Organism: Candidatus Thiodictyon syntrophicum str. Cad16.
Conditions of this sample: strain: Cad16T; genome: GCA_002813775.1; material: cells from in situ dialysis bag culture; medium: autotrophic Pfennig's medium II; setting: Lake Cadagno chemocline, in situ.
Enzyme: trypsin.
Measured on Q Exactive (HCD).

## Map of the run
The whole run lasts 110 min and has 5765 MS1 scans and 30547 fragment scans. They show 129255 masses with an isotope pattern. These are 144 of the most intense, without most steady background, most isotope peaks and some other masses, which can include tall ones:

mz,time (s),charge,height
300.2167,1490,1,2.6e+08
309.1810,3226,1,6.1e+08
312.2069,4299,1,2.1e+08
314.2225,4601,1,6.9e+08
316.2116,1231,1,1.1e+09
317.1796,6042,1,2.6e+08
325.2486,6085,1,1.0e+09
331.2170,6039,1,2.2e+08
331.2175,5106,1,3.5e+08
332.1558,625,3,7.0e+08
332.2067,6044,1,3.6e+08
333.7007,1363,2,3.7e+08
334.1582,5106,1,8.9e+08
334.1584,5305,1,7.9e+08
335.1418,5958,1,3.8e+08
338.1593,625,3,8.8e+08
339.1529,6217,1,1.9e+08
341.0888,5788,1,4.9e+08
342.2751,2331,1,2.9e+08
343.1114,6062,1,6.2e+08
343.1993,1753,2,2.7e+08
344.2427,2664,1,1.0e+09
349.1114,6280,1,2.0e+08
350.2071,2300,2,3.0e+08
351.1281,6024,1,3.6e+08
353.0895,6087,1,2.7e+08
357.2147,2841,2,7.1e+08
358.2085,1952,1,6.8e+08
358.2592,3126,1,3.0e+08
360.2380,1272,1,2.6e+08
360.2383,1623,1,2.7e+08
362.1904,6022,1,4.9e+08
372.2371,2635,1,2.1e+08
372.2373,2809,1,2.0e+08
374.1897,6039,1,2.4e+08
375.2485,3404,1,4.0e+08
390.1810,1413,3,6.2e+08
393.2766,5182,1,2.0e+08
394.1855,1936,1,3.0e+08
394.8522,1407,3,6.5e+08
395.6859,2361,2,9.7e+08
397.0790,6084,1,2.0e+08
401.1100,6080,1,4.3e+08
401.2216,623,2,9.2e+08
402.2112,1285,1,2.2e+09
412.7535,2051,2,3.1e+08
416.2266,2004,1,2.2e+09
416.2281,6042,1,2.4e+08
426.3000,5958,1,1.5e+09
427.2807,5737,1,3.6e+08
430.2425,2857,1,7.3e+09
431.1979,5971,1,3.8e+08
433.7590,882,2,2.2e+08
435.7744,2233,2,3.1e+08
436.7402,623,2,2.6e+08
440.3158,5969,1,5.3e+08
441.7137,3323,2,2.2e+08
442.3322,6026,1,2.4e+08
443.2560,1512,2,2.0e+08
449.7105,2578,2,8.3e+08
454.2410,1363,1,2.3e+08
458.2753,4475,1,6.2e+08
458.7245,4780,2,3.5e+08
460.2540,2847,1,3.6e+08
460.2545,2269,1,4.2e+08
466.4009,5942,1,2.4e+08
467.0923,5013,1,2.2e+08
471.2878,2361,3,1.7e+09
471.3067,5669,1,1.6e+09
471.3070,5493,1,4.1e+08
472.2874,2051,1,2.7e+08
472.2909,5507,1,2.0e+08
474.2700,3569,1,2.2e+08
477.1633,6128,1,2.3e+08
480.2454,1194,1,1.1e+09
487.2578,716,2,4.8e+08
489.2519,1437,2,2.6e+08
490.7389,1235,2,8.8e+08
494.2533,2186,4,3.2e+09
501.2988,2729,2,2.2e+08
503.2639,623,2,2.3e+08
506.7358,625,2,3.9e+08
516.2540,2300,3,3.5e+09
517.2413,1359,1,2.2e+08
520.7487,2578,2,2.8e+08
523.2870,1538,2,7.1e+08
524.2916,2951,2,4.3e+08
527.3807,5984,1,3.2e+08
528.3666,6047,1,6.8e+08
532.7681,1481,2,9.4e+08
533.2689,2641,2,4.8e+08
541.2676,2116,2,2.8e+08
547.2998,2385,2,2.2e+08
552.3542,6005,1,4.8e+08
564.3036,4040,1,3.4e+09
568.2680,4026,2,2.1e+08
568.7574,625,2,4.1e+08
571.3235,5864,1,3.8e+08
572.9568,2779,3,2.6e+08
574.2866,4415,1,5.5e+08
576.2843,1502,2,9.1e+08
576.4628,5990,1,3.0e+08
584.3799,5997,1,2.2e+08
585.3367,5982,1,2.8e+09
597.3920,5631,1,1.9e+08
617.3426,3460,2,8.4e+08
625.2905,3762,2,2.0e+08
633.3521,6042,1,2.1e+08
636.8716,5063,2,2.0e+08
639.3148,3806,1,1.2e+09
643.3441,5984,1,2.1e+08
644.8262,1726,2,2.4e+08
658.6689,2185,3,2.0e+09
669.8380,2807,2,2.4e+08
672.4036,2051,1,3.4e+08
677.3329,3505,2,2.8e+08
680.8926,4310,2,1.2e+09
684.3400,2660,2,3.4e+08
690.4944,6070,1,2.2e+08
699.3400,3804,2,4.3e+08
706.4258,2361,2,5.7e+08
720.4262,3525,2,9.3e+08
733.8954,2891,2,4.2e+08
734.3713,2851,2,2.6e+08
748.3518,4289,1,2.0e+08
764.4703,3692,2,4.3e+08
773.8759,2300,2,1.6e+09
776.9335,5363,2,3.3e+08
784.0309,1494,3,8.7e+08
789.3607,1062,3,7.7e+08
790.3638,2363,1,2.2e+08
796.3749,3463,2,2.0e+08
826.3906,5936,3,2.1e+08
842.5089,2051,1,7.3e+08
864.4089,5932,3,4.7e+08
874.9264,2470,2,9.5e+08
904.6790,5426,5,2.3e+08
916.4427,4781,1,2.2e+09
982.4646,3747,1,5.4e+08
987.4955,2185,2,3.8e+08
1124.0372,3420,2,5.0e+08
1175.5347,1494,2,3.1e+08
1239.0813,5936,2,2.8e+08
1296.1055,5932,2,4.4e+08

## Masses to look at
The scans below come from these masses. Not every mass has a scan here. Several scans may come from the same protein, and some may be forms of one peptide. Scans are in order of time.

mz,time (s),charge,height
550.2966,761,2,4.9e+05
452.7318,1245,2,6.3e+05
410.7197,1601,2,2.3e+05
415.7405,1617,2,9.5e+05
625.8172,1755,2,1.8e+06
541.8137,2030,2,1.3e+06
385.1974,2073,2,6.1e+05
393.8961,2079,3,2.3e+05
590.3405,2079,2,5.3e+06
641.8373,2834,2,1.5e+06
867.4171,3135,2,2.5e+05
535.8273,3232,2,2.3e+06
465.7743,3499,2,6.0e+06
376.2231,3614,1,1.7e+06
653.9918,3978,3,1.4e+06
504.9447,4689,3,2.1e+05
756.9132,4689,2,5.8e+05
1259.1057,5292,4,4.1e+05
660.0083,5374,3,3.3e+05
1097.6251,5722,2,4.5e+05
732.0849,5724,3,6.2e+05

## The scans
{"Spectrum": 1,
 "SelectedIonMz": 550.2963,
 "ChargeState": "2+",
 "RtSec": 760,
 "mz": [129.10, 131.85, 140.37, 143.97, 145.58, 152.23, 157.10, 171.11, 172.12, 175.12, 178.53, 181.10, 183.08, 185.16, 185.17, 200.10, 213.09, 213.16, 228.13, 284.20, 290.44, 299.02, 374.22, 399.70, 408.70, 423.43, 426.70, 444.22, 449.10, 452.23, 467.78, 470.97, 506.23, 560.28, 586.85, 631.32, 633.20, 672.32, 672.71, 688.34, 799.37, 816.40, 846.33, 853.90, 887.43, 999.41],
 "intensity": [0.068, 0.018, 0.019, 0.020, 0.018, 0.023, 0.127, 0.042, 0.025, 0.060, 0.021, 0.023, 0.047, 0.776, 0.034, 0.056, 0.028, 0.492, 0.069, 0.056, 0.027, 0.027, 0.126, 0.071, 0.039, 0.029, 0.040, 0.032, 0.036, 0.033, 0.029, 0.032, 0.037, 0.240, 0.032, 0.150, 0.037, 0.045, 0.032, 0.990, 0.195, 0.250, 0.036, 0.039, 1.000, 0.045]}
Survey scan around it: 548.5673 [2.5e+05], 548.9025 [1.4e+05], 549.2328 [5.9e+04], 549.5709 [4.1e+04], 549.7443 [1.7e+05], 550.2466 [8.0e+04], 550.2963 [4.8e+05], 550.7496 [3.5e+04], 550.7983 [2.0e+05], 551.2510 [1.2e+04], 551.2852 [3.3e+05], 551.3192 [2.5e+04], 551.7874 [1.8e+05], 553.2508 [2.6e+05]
Plausible peptides:
- LVAQGAGEQAR	99%
Assignments: internal-VA = 171.11 | y(1) = 175.12 | a(2) = 185.16 | internal-AQ = 200.10 | b(2) = 213.16 | b(3) = 284.20 | y(3) = 374.22 | y(8)-H2O 2+ = 399.70 | y(8) 2+ = 408.70 | y(9) 2+ = 444.22 | y(5) = 560.28 | y(6) = 631.32 | y(7) = 688.34 | y(8)-NH3 = 799.37 | y(8) = 816.40 | y(9) = 887.43

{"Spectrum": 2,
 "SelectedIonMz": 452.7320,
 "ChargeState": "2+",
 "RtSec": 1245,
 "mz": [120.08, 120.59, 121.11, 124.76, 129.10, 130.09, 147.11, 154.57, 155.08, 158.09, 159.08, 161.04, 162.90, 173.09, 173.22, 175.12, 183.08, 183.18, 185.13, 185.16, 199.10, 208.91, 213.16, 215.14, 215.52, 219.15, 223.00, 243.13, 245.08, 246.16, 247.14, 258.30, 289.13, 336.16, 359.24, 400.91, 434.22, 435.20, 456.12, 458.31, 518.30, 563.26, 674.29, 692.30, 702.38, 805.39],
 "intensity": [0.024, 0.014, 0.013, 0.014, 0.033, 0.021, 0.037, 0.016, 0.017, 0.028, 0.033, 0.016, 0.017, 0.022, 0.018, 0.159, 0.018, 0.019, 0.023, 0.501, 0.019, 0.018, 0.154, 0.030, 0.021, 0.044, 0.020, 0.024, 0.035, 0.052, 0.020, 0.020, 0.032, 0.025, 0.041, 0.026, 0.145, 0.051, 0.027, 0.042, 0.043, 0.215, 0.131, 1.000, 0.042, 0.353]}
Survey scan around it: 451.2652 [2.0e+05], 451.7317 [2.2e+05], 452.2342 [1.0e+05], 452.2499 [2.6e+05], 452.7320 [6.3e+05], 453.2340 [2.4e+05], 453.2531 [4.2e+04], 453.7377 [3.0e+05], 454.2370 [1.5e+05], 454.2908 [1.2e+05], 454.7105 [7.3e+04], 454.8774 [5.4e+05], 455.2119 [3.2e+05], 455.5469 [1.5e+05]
Plausible peptides:
- VLEEQMR	99%
Assignments: y(1)-NH3 = 158.09 | y(1) = 175.12 | a(2) = 185.16 | b(2) = 213.16 | internal-LE-CO = 215.14 | internal-LE = 243.13 | y(2)-NH3 = 289.13 | y(3) = 434.22 | y(4) = 563.26 | y(5)-H2O = 674.29 | y(5) = 692.30 | y(6) = 805.39

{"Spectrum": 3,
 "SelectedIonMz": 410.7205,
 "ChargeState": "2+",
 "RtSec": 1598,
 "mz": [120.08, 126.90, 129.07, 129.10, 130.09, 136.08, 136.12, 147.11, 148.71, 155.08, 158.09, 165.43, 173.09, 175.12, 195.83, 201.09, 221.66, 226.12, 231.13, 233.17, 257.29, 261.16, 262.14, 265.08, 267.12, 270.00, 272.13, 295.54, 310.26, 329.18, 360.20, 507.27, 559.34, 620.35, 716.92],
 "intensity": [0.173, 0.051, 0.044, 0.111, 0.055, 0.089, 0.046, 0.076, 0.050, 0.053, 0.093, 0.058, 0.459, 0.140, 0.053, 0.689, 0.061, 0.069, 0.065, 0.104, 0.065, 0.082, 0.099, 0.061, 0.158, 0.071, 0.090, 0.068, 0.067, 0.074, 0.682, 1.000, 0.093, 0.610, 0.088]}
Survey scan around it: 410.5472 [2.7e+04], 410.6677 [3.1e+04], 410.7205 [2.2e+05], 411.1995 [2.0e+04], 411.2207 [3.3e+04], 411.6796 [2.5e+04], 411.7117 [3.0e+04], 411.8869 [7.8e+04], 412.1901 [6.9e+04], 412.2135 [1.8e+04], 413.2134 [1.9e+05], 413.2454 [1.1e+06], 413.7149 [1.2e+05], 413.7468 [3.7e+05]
Plausible peptides:
- AEIFAGGR	98%
Assignments: imm F = 120.08 | internal-AG = 129.07 | y(1)-NH3 = 158.09 | a(2) = 173.09 | y(1) = 175.12 | b(2) = 201.09 | internal-IF-CO = 233.17 | internal-IF = 261.16 | y(3)-NH3 = 272.13 | y(4) = 360.20 | y(5) = 507.27 | y(6) = 620.35

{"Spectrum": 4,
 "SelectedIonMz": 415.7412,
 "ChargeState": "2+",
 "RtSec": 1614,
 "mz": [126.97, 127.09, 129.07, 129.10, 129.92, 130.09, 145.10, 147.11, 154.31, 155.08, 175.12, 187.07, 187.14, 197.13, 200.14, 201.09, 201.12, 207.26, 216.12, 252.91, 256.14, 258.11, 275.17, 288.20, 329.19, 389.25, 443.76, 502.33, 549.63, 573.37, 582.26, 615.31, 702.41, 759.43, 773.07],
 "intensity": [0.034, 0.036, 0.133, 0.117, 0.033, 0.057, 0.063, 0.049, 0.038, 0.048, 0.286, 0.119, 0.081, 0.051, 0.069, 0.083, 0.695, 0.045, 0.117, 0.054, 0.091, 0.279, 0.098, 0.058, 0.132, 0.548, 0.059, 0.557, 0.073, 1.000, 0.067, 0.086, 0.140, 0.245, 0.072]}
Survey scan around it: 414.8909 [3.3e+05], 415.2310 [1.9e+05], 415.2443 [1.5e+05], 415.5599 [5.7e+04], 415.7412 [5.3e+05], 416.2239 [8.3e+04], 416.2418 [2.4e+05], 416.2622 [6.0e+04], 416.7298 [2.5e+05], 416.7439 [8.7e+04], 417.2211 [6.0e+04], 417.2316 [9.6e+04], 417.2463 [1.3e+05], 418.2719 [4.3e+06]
Plausible peptides:
- AGEALTIR	99%
Assignments: b(2) = 129.07 | y(1) = 175.12 | internal-GE = 187.07 | internal-EA = 201.09 | b(3) = 258.11 | y(2) = 288.20 | y(3) = 389.25 | y(4) = 502.33 | y(5) = 573.37 | y(6) = 702.41 | y(7) = 759.43

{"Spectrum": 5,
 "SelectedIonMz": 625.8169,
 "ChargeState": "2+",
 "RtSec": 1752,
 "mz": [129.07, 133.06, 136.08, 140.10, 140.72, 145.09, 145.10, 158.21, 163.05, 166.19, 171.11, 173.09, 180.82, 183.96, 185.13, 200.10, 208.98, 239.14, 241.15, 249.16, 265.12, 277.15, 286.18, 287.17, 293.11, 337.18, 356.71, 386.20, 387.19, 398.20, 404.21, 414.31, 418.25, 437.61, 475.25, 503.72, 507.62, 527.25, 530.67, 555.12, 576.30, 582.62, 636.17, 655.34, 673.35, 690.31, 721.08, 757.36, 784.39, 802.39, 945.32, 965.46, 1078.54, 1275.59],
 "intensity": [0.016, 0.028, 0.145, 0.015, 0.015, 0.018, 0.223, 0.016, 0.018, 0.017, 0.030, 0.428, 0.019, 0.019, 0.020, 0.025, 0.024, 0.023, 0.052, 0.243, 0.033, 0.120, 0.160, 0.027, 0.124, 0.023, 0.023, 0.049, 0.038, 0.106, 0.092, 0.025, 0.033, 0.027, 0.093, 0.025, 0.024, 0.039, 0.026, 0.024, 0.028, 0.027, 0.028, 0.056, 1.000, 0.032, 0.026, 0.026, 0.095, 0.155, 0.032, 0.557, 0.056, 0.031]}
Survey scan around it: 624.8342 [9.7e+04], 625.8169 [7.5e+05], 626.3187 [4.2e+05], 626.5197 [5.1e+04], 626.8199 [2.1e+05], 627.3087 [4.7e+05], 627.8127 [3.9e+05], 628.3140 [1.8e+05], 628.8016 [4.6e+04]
Plausible peptides:
- TAIYEPTAQEK	99%
Assignments: imm Y = 136.08 | a(2) = 145.10 | b(2) = 173.09 | internal-AI = 185.13 | internal-AQ = 200.10 | internal-IY-CO = 249.16 | internal-YE-CO = 265.12 | internal-IY = 277.15 | b(3) = 286.18 | internal-YE = 293.11 | y(6) 2+ = 337.18 | y(3)-H2O = 386.20 | y(3)-NH3 = 387.19 | internal-PTAQ = 398.20 | y(3) = 404.21 | y(4) = 475.25 | internal-PTAQE = 527.25 | y(5) = 576.30 | y(6)-H2O = 655.34 | y(6) = 673.35 | y(7)-H2O = 784.39 | y(7) = 802.39 | y(8) = 965.46 | y(9) = 1078.54

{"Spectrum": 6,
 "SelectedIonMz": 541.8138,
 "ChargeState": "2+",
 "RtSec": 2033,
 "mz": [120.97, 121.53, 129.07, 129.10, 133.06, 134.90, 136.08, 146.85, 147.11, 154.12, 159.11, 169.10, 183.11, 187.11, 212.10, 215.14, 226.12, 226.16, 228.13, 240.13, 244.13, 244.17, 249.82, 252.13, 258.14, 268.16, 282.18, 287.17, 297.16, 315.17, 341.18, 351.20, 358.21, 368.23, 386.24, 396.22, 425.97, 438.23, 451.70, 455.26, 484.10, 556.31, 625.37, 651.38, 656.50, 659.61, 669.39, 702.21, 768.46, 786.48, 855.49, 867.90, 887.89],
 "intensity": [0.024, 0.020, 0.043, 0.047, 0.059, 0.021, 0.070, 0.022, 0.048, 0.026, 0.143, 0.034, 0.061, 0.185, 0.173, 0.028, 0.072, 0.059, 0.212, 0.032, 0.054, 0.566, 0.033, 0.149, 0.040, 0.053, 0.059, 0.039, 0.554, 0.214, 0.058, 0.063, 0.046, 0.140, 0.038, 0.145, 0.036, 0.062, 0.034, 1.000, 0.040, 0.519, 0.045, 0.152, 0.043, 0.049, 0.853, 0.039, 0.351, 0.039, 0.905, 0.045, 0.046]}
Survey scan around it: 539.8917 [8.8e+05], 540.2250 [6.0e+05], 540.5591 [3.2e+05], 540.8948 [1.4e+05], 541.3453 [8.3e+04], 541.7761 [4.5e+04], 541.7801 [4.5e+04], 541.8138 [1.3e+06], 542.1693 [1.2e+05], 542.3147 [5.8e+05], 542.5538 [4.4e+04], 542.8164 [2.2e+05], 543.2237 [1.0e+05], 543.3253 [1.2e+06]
Plausible peptides:
- AGVSVITPNPK	99%
Assignments: b(2) = 129.07 | y(1)-H2O = 129.10 | y(1) = 147.11 | internal-VS-CO = 159.11 | internal-VS-H2O = 169.10 | internal-VS = 187.11 | internal-PN = 212.10 | internal-IT = 215.14 | internal-GVS-H2O = 226.12 | y(2)-H2O = 226.16 | b(3) = 228.13 | internal-GVS = 244.13 | y(2) = 244.17 | a(4) = 287.17 | b(4)-H2O = 297.16 | b(4) = 315.17 | y(3)-NH3 = 341.18 | y(3) = 358.21 | b(5)-H2O = 396.22 | y(4)-NH3 = 438.23 | y(4) = 455.26 | y(5) = 556.31 | y(6)-H2O = 651.38 | y(6) = 669.39 | y(7) = 768.46 | y(8) = 855.49

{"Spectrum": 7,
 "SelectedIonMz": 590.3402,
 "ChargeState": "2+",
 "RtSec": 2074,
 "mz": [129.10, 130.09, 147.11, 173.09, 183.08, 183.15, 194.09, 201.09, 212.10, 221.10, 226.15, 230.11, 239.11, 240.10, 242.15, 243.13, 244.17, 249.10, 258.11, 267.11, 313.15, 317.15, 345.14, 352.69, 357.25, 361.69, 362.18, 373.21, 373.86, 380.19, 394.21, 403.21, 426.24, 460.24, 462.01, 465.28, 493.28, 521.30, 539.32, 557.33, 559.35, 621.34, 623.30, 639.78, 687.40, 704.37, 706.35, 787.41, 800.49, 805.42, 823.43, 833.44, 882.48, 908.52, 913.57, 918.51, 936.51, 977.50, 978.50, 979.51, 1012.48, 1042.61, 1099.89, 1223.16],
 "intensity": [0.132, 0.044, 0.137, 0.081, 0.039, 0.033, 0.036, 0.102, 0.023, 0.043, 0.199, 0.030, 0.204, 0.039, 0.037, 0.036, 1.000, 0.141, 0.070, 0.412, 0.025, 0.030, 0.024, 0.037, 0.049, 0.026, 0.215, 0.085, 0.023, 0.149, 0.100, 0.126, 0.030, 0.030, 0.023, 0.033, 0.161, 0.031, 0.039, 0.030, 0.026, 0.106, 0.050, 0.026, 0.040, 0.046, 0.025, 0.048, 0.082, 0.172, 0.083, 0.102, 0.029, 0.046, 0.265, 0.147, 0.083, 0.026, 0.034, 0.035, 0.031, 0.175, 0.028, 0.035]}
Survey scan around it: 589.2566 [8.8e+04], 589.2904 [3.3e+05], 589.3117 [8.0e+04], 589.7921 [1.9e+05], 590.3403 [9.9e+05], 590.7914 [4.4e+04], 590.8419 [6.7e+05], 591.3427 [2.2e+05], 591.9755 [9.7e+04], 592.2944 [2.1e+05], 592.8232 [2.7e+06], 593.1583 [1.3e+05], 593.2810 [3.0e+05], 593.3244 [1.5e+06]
Plausible peptides:
- HELIQTTLPK	99%
Assignments: y(1)-H2O = 129.10 | y(1)-NH3 = 130.09 | y(1) = 147.11 | internal-QT-H2O = 212.10 | y(2)-H2O = 226.15 | internal-QT = 230.11 | a(2) = 239.11 | internal-IQ = 242.15 | internal-EL = 243.13 | y(2) = 244.17 | b(2)-H2O = 249.10 | b(2) = 267.11 | b(6)-H2O 2+ = 352.69 | y(3) = 357.25 | b(6) 2+ = 361.69 | b(3)-H2O = 362.18 | b(3) = 380.19 | b(7)-H2O 2+ = 403.21 | a(4) = 465.28 | b(4) = 493.28 | y(5) = 559.35 | b(5) = 621.34 | y(6) = 687.40 | b(6)-H2O = 704.37 | y(7) = 800.49 | b(7)-H2O = 805.42 | b(7) = 823.43 | a(8) = 908.52 | y(8) = 913.57 | b(8)-H2O = 918.51 | b(8) = 936.51 | y(9) = 1042.61

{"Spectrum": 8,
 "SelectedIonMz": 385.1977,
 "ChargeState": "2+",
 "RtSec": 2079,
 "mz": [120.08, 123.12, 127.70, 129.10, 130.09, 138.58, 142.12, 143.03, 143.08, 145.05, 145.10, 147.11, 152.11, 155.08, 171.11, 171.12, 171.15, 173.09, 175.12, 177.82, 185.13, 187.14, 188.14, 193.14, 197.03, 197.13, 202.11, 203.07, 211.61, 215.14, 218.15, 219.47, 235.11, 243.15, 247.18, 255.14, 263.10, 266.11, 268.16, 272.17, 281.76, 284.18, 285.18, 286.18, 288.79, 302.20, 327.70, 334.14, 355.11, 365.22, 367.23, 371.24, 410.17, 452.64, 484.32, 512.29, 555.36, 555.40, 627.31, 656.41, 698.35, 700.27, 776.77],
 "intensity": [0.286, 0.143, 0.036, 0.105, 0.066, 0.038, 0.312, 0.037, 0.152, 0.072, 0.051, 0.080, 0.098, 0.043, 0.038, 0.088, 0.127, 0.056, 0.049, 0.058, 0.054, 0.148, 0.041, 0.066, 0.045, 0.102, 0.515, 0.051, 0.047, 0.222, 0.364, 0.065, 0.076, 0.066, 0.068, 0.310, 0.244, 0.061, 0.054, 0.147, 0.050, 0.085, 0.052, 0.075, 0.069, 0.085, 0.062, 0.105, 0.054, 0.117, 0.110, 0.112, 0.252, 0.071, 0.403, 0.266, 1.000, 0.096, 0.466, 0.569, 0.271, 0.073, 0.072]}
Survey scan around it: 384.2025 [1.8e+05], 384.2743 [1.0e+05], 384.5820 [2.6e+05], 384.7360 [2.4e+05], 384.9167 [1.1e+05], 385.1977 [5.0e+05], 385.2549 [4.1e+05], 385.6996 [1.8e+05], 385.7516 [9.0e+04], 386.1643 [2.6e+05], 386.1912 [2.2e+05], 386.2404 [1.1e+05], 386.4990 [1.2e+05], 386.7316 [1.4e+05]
Plausible peptides:
- AADFFAK	99%
Assignments: imm F = 120.08 | y(1)-H2O = 129.10 | y(1)-NH3 = 130.09 | b(2) = 143.08 | y(1) = 147.11 | y(2) = 218.15 | internal-ADF = 334.14 | y(3) = 365.22 | internal-DFF = 410.17 | y(4) = 512.29 | y(5) = 627.31 | y(6) = 698.35

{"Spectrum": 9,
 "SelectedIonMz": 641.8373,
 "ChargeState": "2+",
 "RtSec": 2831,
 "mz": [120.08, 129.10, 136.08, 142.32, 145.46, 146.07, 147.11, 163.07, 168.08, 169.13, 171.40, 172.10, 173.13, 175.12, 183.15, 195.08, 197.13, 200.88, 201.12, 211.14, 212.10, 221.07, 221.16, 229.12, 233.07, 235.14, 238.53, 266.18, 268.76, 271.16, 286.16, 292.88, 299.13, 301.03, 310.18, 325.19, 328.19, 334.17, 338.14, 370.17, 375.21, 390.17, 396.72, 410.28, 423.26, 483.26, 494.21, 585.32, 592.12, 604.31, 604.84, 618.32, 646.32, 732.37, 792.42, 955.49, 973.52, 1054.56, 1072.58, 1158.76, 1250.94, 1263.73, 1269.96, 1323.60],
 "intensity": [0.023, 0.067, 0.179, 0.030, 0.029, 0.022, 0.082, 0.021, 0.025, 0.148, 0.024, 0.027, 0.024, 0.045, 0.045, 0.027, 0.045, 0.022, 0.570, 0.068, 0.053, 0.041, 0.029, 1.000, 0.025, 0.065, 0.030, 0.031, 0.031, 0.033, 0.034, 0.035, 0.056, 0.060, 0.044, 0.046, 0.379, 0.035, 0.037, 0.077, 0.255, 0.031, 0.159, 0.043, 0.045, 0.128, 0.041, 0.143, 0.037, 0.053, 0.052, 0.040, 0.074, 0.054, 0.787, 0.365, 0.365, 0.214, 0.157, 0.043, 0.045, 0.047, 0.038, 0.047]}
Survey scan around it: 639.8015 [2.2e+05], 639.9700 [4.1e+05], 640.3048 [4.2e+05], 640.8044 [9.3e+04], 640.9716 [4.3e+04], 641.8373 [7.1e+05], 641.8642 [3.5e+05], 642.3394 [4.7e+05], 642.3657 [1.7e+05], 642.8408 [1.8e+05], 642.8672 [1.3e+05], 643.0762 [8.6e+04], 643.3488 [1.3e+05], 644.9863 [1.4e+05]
Plausible peptides:
- VEVYPNSALYK	99%
Assignments: y(1)-H2O = 129.10 | imm Y = 136.08 | y(1) = 147.11 | a(2) = 201.12 | internal-PN = 212.10 | b(2) = 229.12 | internal-PNS = 299.13 | y(2) = 310.18 | b(3) = 328.19 | internal-PNSA = 370.17 | y(7) 2+ = 396.72 | y(3) = 423.26 | internal-PNSAL = 483.26 | internal-PNSALY = 646.32 | y(7) = 792.42 | y(8) = 955.49 | y(9) = 1054.56

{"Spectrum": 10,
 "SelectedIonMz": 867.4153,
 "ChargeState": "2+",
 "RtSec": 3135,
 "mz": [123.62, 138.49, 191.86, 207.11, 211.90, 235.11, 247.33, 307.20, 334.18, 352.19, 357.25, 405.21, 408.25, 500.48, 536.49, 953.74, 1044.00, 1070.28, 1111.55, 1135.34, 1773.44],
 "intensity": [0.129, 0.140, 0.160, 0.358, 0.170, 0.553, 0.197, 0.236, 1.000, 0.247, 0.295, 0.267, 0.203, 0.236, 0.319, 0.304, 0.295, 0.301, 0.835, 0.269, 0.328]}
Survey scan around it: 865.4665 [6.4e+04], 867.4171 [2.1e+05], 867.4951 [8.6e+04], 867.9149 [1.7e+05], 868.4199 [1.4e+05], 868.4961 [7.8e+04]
Plausible peptides: no confident match

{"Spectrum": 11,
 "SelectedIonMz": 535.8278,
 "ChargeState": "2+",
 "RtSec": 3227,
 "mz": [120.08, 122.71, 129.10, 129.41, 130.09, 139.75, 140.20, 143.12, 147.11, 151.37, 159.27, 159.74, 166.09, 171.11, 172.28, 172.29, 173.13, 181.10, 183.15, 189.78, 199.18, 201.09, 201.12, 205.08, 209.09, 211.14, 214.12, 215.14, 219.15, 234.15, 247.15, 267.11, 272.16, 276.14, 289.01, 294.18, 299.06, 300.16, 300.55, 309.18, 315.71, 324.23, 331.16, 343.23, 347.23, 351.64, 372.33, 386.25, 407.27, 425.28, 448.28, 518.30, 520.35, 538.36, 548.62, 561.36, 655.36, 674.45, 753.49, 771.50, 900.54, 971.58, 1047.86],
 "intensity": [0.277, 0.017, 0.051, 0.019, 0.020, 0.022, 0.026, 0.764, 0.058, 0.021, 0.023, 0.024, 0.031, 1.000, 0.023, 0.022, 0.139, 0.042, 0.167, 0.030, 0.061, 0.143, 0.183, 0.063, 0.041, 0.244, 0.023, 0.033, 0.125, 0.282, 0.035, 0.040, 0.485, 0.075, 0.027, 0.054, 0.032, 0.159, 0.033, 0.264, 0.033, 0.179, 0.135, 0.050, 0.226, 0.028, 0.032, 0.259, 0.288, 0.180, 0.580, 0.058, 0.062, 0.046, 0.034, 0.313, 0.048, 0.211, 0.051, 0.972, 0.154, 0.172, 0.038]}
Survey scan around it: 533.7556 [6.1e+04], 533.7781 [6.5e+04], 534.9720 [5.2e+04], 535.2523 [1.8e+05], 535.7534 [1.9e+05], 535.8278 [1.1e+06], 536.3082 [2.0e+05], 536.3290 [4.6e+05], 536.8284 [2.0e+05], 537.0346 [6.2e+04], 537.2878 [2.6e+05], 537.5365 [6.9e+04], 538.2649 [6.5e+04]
Plausible peptides:
- VAEPLITLSK	99%
Assignments: y(1)-H2O = 129.10 | y(1)-NH3 = 130.09 | a(2) = 143.12 | y(1) = 147.11 | b(2) = 171.11 | internal-LS-CO = 173.13 | internal-PL-CO = 183.15 | internal-AE = 201.09 | internal-LS = 201.12 | internal-PL = 211.14 | internal-IT = 215.14 | y(2) = 234.15 | a(3) = 272.16 | b(3) = 300.16 | internal-PLI = 324.23 | y(3) = 347.23 | y(7) 2+ = 386.25 | internal-PLIT = 425.28 | y(4) = 448.28 | internal-PLITL = 538.36 | y(5) = 561.36 | y(6) = 674.45 | y(7)-H2O = 753.49 | y(7) = 771.50 | y(8) = 900.54 | y(9) = 971.58

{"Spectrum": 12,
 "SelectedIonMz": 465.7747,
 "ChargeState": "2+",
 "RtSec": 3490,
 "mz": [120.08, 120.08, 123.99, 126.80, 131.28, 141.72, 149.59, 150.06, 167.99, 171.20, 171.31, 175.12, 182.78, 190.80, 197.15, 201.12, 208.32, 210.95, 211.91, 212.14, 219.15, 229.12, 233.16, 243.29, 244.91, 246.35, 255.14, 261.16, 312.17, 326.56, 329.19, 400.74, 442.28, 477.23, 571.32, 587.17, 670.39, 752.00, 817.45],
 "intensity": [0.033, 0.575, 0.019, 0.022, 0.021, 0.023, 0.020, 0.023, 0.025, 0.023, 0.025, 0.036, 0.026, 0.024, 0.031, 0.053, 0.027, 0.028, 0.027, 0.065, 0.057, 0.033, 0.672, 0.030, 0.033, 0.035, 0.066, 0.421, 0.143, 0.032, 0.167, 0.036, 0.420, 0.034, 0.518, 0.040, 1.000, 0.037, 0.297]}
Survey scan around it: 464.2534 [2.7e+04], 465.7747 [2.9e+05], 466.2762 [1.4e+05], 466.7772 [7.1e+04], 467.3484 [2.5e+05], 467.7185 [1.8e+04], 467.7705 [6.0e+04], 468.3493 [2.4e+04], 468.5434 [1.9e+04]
Plausible peptides:
- LFVELGPR	99%
Assignments: imm F = 120.08 | y(1) = 175.12 | internal-VE-CO = 201.12 | internal-VE = 229.12 | a(2) = 233.16 | y(2)-NH3 = 255.14 | b(2) = 261.16 | y(3)-NH3 = 312.17 | y(3) = 329.19 | y(4) = 442.28 | y(5) = 571.32 | y(6) = 670.39 | y(7) = 817.45

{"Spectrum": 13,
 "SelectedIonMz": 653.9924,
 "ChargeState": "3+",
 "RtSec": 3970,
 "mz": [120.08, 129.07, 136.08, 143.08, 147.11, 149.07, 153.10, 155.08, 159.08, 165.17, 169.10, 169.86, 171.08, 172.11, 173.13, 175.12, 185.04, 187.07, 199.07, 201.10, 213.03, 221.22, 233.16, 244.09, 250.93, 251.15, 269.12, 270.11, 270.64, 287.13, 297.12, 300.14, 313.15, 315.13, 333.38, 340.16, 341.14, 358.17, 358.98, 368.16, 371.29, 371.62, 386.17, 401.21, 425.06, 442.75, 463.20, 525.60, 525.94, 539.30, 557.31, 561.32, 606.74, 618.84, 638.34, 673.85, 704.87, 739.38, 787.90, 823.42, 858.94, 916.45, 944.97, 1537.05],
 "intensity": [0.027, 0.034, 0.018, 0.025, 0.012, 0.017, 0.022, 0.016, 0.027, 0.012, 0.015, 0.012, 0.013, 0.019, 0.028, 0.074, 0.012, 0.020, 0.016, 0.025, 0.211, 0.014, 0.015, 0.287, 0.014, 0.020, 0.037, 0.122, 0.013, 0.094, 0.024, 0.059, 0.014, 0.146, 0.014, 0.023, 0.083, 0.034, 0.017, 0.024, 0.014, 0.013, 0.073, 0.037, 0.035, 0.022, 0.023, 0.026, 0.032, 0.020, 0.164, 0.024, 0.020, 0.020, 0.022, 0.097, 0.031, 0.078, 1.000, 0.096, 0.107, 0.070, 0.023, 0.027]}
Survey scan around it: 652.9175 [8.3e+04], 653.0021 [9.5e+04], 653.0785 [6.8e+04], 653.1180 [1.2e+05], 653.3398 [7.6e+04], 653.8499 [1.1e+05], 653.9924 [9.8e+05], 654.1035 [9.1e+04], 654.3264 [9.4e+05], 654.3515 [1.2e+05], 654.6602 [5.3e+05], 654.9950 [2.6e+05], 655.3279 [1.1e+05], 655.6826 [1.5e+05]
Plausible peptides:
- AGDAAPMAYVELVDRPER	99%
Assignments: b(2) = 129.07 | imm Y = 136.08 | internal-AA = 143.08 | internal-DA-CO = 159.08 | internal-AP = 169.10 | y(1) = 175.12 | internal-DA = 187.07 | b(3) = 244.09 | y(2)-NH3 = 287.13 | b(4)-H2O = 297.12 | internal-APM = 300.14 | b(4) = 315.13 | a(5) = 358.17 | b(5)-H2O = 368.16 | b(5) = 386.17 | y(3) = 401.21 | y(7) 2+ = 442.75 | internal-PMAY = 463.20 | y(4)-H2O = 539.30 | y(4) = 557.31 | y(10) 2+ = 638.34 | y(11) 2+ = 673.85 | y(12) 2+ = 739.38 | y(13) 2+ = 787.90 | y(14) 2+ = 823.42 | y(15) 2+ = 858.94 | y(16) 2+ = 916.45 | y(17) 2+ = 944.97

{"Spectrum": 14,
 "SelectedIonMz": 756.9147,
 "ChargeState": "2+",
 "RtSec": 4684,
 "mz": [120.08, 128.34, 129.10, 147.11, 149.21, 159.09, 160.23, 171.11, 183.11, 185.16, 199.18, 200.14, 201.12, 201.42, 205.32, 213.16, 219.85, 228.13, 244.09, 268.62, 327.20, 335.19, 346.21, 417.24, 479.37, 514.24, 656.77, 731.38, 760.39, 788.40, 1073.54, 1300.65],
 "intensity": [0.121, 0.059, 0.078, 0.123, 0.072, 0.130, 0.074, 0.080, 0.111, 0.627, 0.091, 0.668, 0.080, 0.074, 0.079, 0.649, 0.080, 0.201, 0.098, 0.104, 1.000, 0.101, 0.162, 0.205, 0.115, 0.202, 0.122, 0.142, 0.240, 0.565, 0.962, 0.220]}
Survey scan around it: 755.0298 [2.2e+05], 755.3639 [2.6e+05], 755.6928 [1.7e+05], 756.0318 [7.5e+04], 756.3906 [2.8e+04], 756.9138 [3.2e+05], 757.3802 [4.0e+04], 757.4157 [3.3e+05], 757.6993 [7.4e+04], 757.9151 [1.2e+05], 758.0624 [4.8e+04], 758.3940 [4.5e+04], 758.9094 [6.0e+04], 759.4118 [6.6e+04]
Plausible peptides:
- LVNIGDLGGWAAAQK	99%
Assignments: y(1)-H2O = 129.10 | y(1) = 147.11 | imm W = 159.09 | internal-IG = 171.11 | a(2) = 185.16 | internal-NI-CO = 200.14 | b(2) = 213.16 | internal-NI = 228.13 | b(3) = 327.20 | y(3) = 346.21 | y(4) = 417.24 | y(7) = 731.38 | y(8) = 788.40 | y(11) = 1073.54 | y(13) = 1300.65

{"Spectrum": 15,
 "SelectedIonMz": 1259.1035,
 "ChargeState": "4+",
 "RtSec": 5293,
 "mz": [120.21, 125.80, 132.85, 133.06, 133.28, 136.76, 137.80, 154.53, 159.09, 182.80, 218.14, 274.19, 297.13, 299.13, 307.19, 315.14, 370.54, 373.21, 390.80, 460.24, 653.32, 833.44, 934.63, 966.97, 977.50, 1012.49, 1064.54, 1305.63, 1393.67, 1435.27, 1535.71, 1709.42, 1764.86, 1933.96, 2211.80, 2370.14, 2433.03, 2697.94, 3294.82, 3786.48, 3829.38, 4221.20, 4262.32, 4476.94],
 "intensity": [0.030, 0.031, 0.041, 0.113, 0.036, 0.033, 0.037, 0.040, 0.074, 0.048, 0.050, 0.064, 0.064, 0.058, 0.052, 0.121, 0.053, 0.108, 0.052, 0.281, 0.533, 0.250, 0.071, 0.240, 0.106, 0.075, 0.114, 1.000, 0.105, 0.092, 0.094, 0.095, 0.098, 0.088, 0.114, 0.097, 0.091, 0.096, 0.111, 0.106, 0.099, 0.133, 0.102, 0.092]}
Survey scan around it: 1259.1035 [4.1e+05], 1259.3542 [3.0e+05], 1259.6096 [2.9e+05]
Plausible peptides: unassigned

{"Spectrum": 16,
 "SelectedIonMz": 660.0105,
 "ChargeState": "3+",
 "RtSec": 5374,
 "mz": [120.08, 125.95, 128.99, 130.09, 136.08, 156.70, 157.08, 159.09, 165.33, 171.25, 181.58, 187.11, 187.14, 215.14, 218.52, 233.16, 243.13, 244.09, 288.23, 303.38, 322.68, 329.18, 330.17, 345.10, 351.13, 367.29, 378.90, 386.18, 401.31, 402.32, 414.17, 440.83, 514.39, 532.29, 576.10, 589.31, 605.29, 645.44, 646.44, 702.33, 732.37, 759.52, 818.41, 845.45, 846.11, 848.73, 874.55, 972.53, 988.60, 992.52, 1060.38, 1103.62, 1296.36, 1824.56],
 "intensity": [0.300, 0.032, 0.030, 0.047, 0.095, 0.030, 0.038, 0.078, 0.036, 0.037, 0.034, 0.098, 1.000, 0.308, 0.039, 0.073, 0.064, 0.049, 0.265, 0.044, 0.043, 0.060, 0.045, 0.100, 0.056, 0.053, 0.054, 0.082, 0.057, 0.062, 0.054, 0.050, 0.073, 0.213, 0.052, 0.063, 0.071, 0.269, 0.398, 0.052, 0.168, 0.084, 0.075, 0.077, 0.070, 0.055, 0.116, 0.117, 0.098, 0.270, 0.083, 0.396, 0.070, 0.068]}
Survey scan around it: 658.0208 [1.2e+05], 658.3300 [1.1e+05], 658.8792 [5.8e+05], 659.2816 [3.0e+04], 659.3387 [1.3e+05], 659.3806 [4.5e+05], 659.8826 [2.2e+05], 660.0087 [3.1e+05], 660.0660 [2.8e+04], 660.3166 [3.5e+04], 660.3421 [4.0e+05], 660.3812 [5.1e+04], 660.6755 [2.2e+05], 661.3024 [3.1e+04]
Plausible peptides:
- ELYQAVNPAFIEAWQAK	90%
Assignments: imm F = 120.08 | y(1)-NH3 = 130.09 | imm Y = 136.08 | imm W = 159.09 | a(2) = 215.14 | b(2) = 243.13 | y(3)-NH3 = 329.18 | internal-AWQ = 386.18 | y(4) = 532.29 | b(5) = 605.29 | y(6) = 732.37 | b(7) = 818.41 | y(7) = 845.45 | y(8) = 992.52

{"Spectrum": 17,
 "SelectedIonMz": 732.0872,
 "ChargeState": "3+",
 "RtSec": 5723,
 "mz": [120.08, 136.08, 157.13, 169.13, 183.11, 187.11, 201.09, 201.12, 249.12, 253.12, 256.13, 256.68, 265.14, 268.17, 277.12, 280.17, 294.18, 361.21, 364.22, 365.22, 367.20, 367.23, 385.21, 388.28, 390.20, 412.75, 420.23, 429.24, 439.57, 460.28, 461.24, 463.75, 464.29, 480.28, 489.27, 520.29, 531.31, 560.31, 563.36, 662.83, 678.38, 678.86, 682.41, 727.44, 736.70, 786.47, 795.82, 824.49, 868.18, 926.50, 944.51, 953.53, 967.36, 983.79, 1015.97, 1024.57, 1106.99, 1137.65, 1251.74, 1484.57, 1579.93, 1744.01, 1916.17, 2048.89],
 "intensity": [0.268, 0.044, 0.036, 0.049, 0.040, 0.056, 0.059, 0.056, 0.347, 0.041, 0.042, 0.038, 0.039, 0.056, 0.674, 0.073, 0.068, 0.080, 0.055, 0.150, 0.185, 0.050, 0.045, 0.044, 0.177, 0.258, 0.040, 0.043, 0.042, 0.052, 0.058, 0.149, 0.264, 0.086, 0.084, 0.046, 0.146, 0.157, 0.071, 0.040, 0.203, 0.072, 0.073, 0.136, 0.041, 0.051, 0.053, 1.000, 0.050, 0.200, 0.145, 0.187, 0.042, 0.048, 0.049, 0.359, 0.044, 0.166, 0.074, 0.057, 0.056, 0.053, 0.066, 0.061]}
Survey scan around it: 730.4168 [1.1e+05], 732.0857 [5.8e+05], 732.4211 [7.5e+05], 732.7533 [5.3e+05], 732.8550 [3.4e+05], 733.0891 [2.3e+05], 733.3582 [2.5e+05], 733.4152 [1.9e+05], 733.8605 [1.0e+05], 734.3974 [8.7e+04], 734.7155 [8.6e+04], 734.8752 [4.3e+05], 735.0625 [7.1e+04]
Plausible peptides:
- FEIVAPSLSILAEPPVAVVDK	99%
Assignments: imm F = 120.08 | internal-SL-H2O = 183.11 | internal-AE = 201.09 | internal-SL = 201.12 | a(2) = 249.12 | internal-APS = 256.13 | internal-VAP = 268.17 | b(2) = 277.12 | internal-PPV = 294.18 | y(3) = 361.21 | y(7) 2+ = 364.22 | internal-PPVA = 365.22 | internal-PVAV = 367.23 | internal-PSLS = 385.21 | b(3) = 390.20 | y(8) 2+ = 412.75 | y(4) = 460.28 | internal-PPVAV = 464.29 | b(4) = 489.27 | y(5) = 531.31 | b(5) = 560.31 | internal-PPVAVV = 563.36 | y(7) = 727.44 | y(8) = 824.49 | b(9)-H2O = 926.50 | b(9) = 944.51 | y(9) = 953.53 | y(10) = 1024.57 | y(11) = 1137.65

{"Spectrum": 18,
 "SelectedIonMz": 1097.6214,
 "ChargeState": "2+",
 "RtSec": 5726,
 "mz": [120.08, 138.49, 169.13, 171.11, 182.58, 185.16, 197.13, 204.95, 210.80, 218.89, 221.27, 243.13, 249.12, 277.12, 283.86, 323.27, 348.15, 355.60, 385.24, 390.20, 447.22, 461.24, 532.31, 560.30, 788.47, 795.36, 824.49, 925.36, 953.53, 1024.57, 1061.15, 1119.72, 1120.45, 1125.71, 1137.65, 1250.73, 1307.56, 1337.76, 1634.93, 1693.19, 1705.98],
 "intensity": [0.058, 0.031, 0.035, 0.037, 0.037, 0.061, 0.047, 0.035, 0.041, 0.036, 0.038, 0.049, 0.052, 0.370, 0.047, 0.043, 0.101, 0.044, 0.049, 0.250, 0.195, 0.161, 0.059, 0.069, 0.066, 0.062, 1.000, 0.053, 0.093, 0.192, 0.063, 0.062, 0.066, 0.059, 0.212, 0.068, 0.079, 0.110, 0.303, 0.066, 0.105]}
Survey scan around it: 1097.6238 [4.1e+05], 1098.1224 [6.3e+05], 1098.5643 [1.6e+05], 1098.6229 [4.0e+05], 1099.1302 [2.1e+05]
Same neutral mass as scan 17, at another charge and at about the same time. Recurring here: scan 17's b(2), b(3), b(5), y(8), y(9), y(10) and y(11).
Plausible peptides:
- FEIVAPSLSILAEPPVAVVDK	99%
Assignments: imm F = 120.08 | internal-PV-CO = 169.13 | internal-VA = 171.11 | internal-PV = 197.13 | internal-EI = 243.13 | a(2) = 249.12 | b(2) = 277.12 | internal-SILA = 385.24 | b(3) = 390.20 | a(5) = 532.31 | b(5) = 560.30 | y(8) = 824.49 | y(9) = 953.53 | y(10) = 1024.57 | y(11) = 1137.65 | y(12) = 1250.73 | y(13) = 1337.76 | y(16) = 1634.93 | y(17) = 1705.98

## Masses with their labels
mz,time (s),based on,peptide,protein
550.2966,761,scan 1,LVAQGAGEQAR,Virulence protein SciE type (A0A2K8UJS3)
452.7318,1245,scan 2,VLEEQMR,C4-dicarboxylate ABC transporter (A0A2K8U3P6)
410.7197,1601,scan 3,AEIFAGGR,Virulence protein SciE type (A0A2K8UJS3)
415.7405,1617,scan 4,AGEALTIR,ABC transporter permease (A0A2K8U494)
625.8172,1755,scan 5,TAIYEPTAQEK,C4-dicarboxylate ABC transporter (A0A2K8U3P6)
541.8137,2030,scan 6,AGVSVITPNPK,ABC transporter permease (A0A2K8U494)
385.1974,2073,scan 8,AADFFAK,C4-dicarboxylate ABC transporter (A0A2K8U3P6)
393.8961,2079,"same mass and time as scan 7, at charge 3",HELIQTTLPK,rplQ
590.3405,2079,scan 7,HELIQTTLPK,rplQ
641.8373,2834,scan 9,VEVYPNSALYK,C4-dicarboxylate ABC transporter (A0A2K8U3P6)
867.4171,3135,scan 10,unknown,-
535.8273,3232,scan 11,VAEPLITLSK,rplQ
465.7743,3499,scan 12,LFVELGPR,rplQ
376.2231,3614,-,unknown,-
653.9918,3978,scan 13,AGDAAPMAYVELVDRPER,rplQ
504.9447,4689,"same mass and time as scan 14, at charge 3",LVNIGDLGGWAAAQK,ABC transporter permease (A0A2K8U494)
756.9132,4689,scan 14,LVNIGDLGGWAAAQK,ABC transporter permease (A0A2K8U494)
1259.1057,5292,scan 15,unknown,-
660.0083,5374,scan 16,ELYQAVNPAFIEAWQAK,ABC transporter permease (A0A2K8U494)
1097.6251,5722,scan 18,FEIVAPSLSILAEPPVAVVDK,ABC transporter permease (A0A2K8U494)
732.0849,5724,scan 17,FEIVAPSLSILAEPPVAVVDK,ABC transporter permease (A0A2K8U494)

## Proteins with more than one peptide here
- Scans 1 and 3: 2 peptides of Virulence protein SciE type (THSYN_32560, A0A2K8UJS3, Candidatus Thiodictyon). These scans cover residues 81-88 and 109-119 of its 284 residues.
- Scans 2, 5, 8 and 9: 4 peptides of C4-dicarboxylate ABC transporter (THSYN_04050, A0A2K8U3P6, Candidatus Thiodictyon). These scans cover residues 44-50, 62-72, 176-182 and 289-299 of its 336 residues.
- Scans 4, 6, 14, 16, 17 and 18: 5 peptides of ABC transporter permease (THSYN_05020, A0A2K8U494, Candidatus Thiodictyon). These scans cover residues 40-64, 143-153, 233-253 and 305-319 of its 335 residues.
- Scans 7, 11, 12 and 13: 4 peptides of Large ribosomal subunit protein bL17 (rplQ, A0A2K8UDQ4, Candidatus Thiodictyon). These scans cover residues 31-40, 47-56, 79-86 and 104-121 of its 130 residues.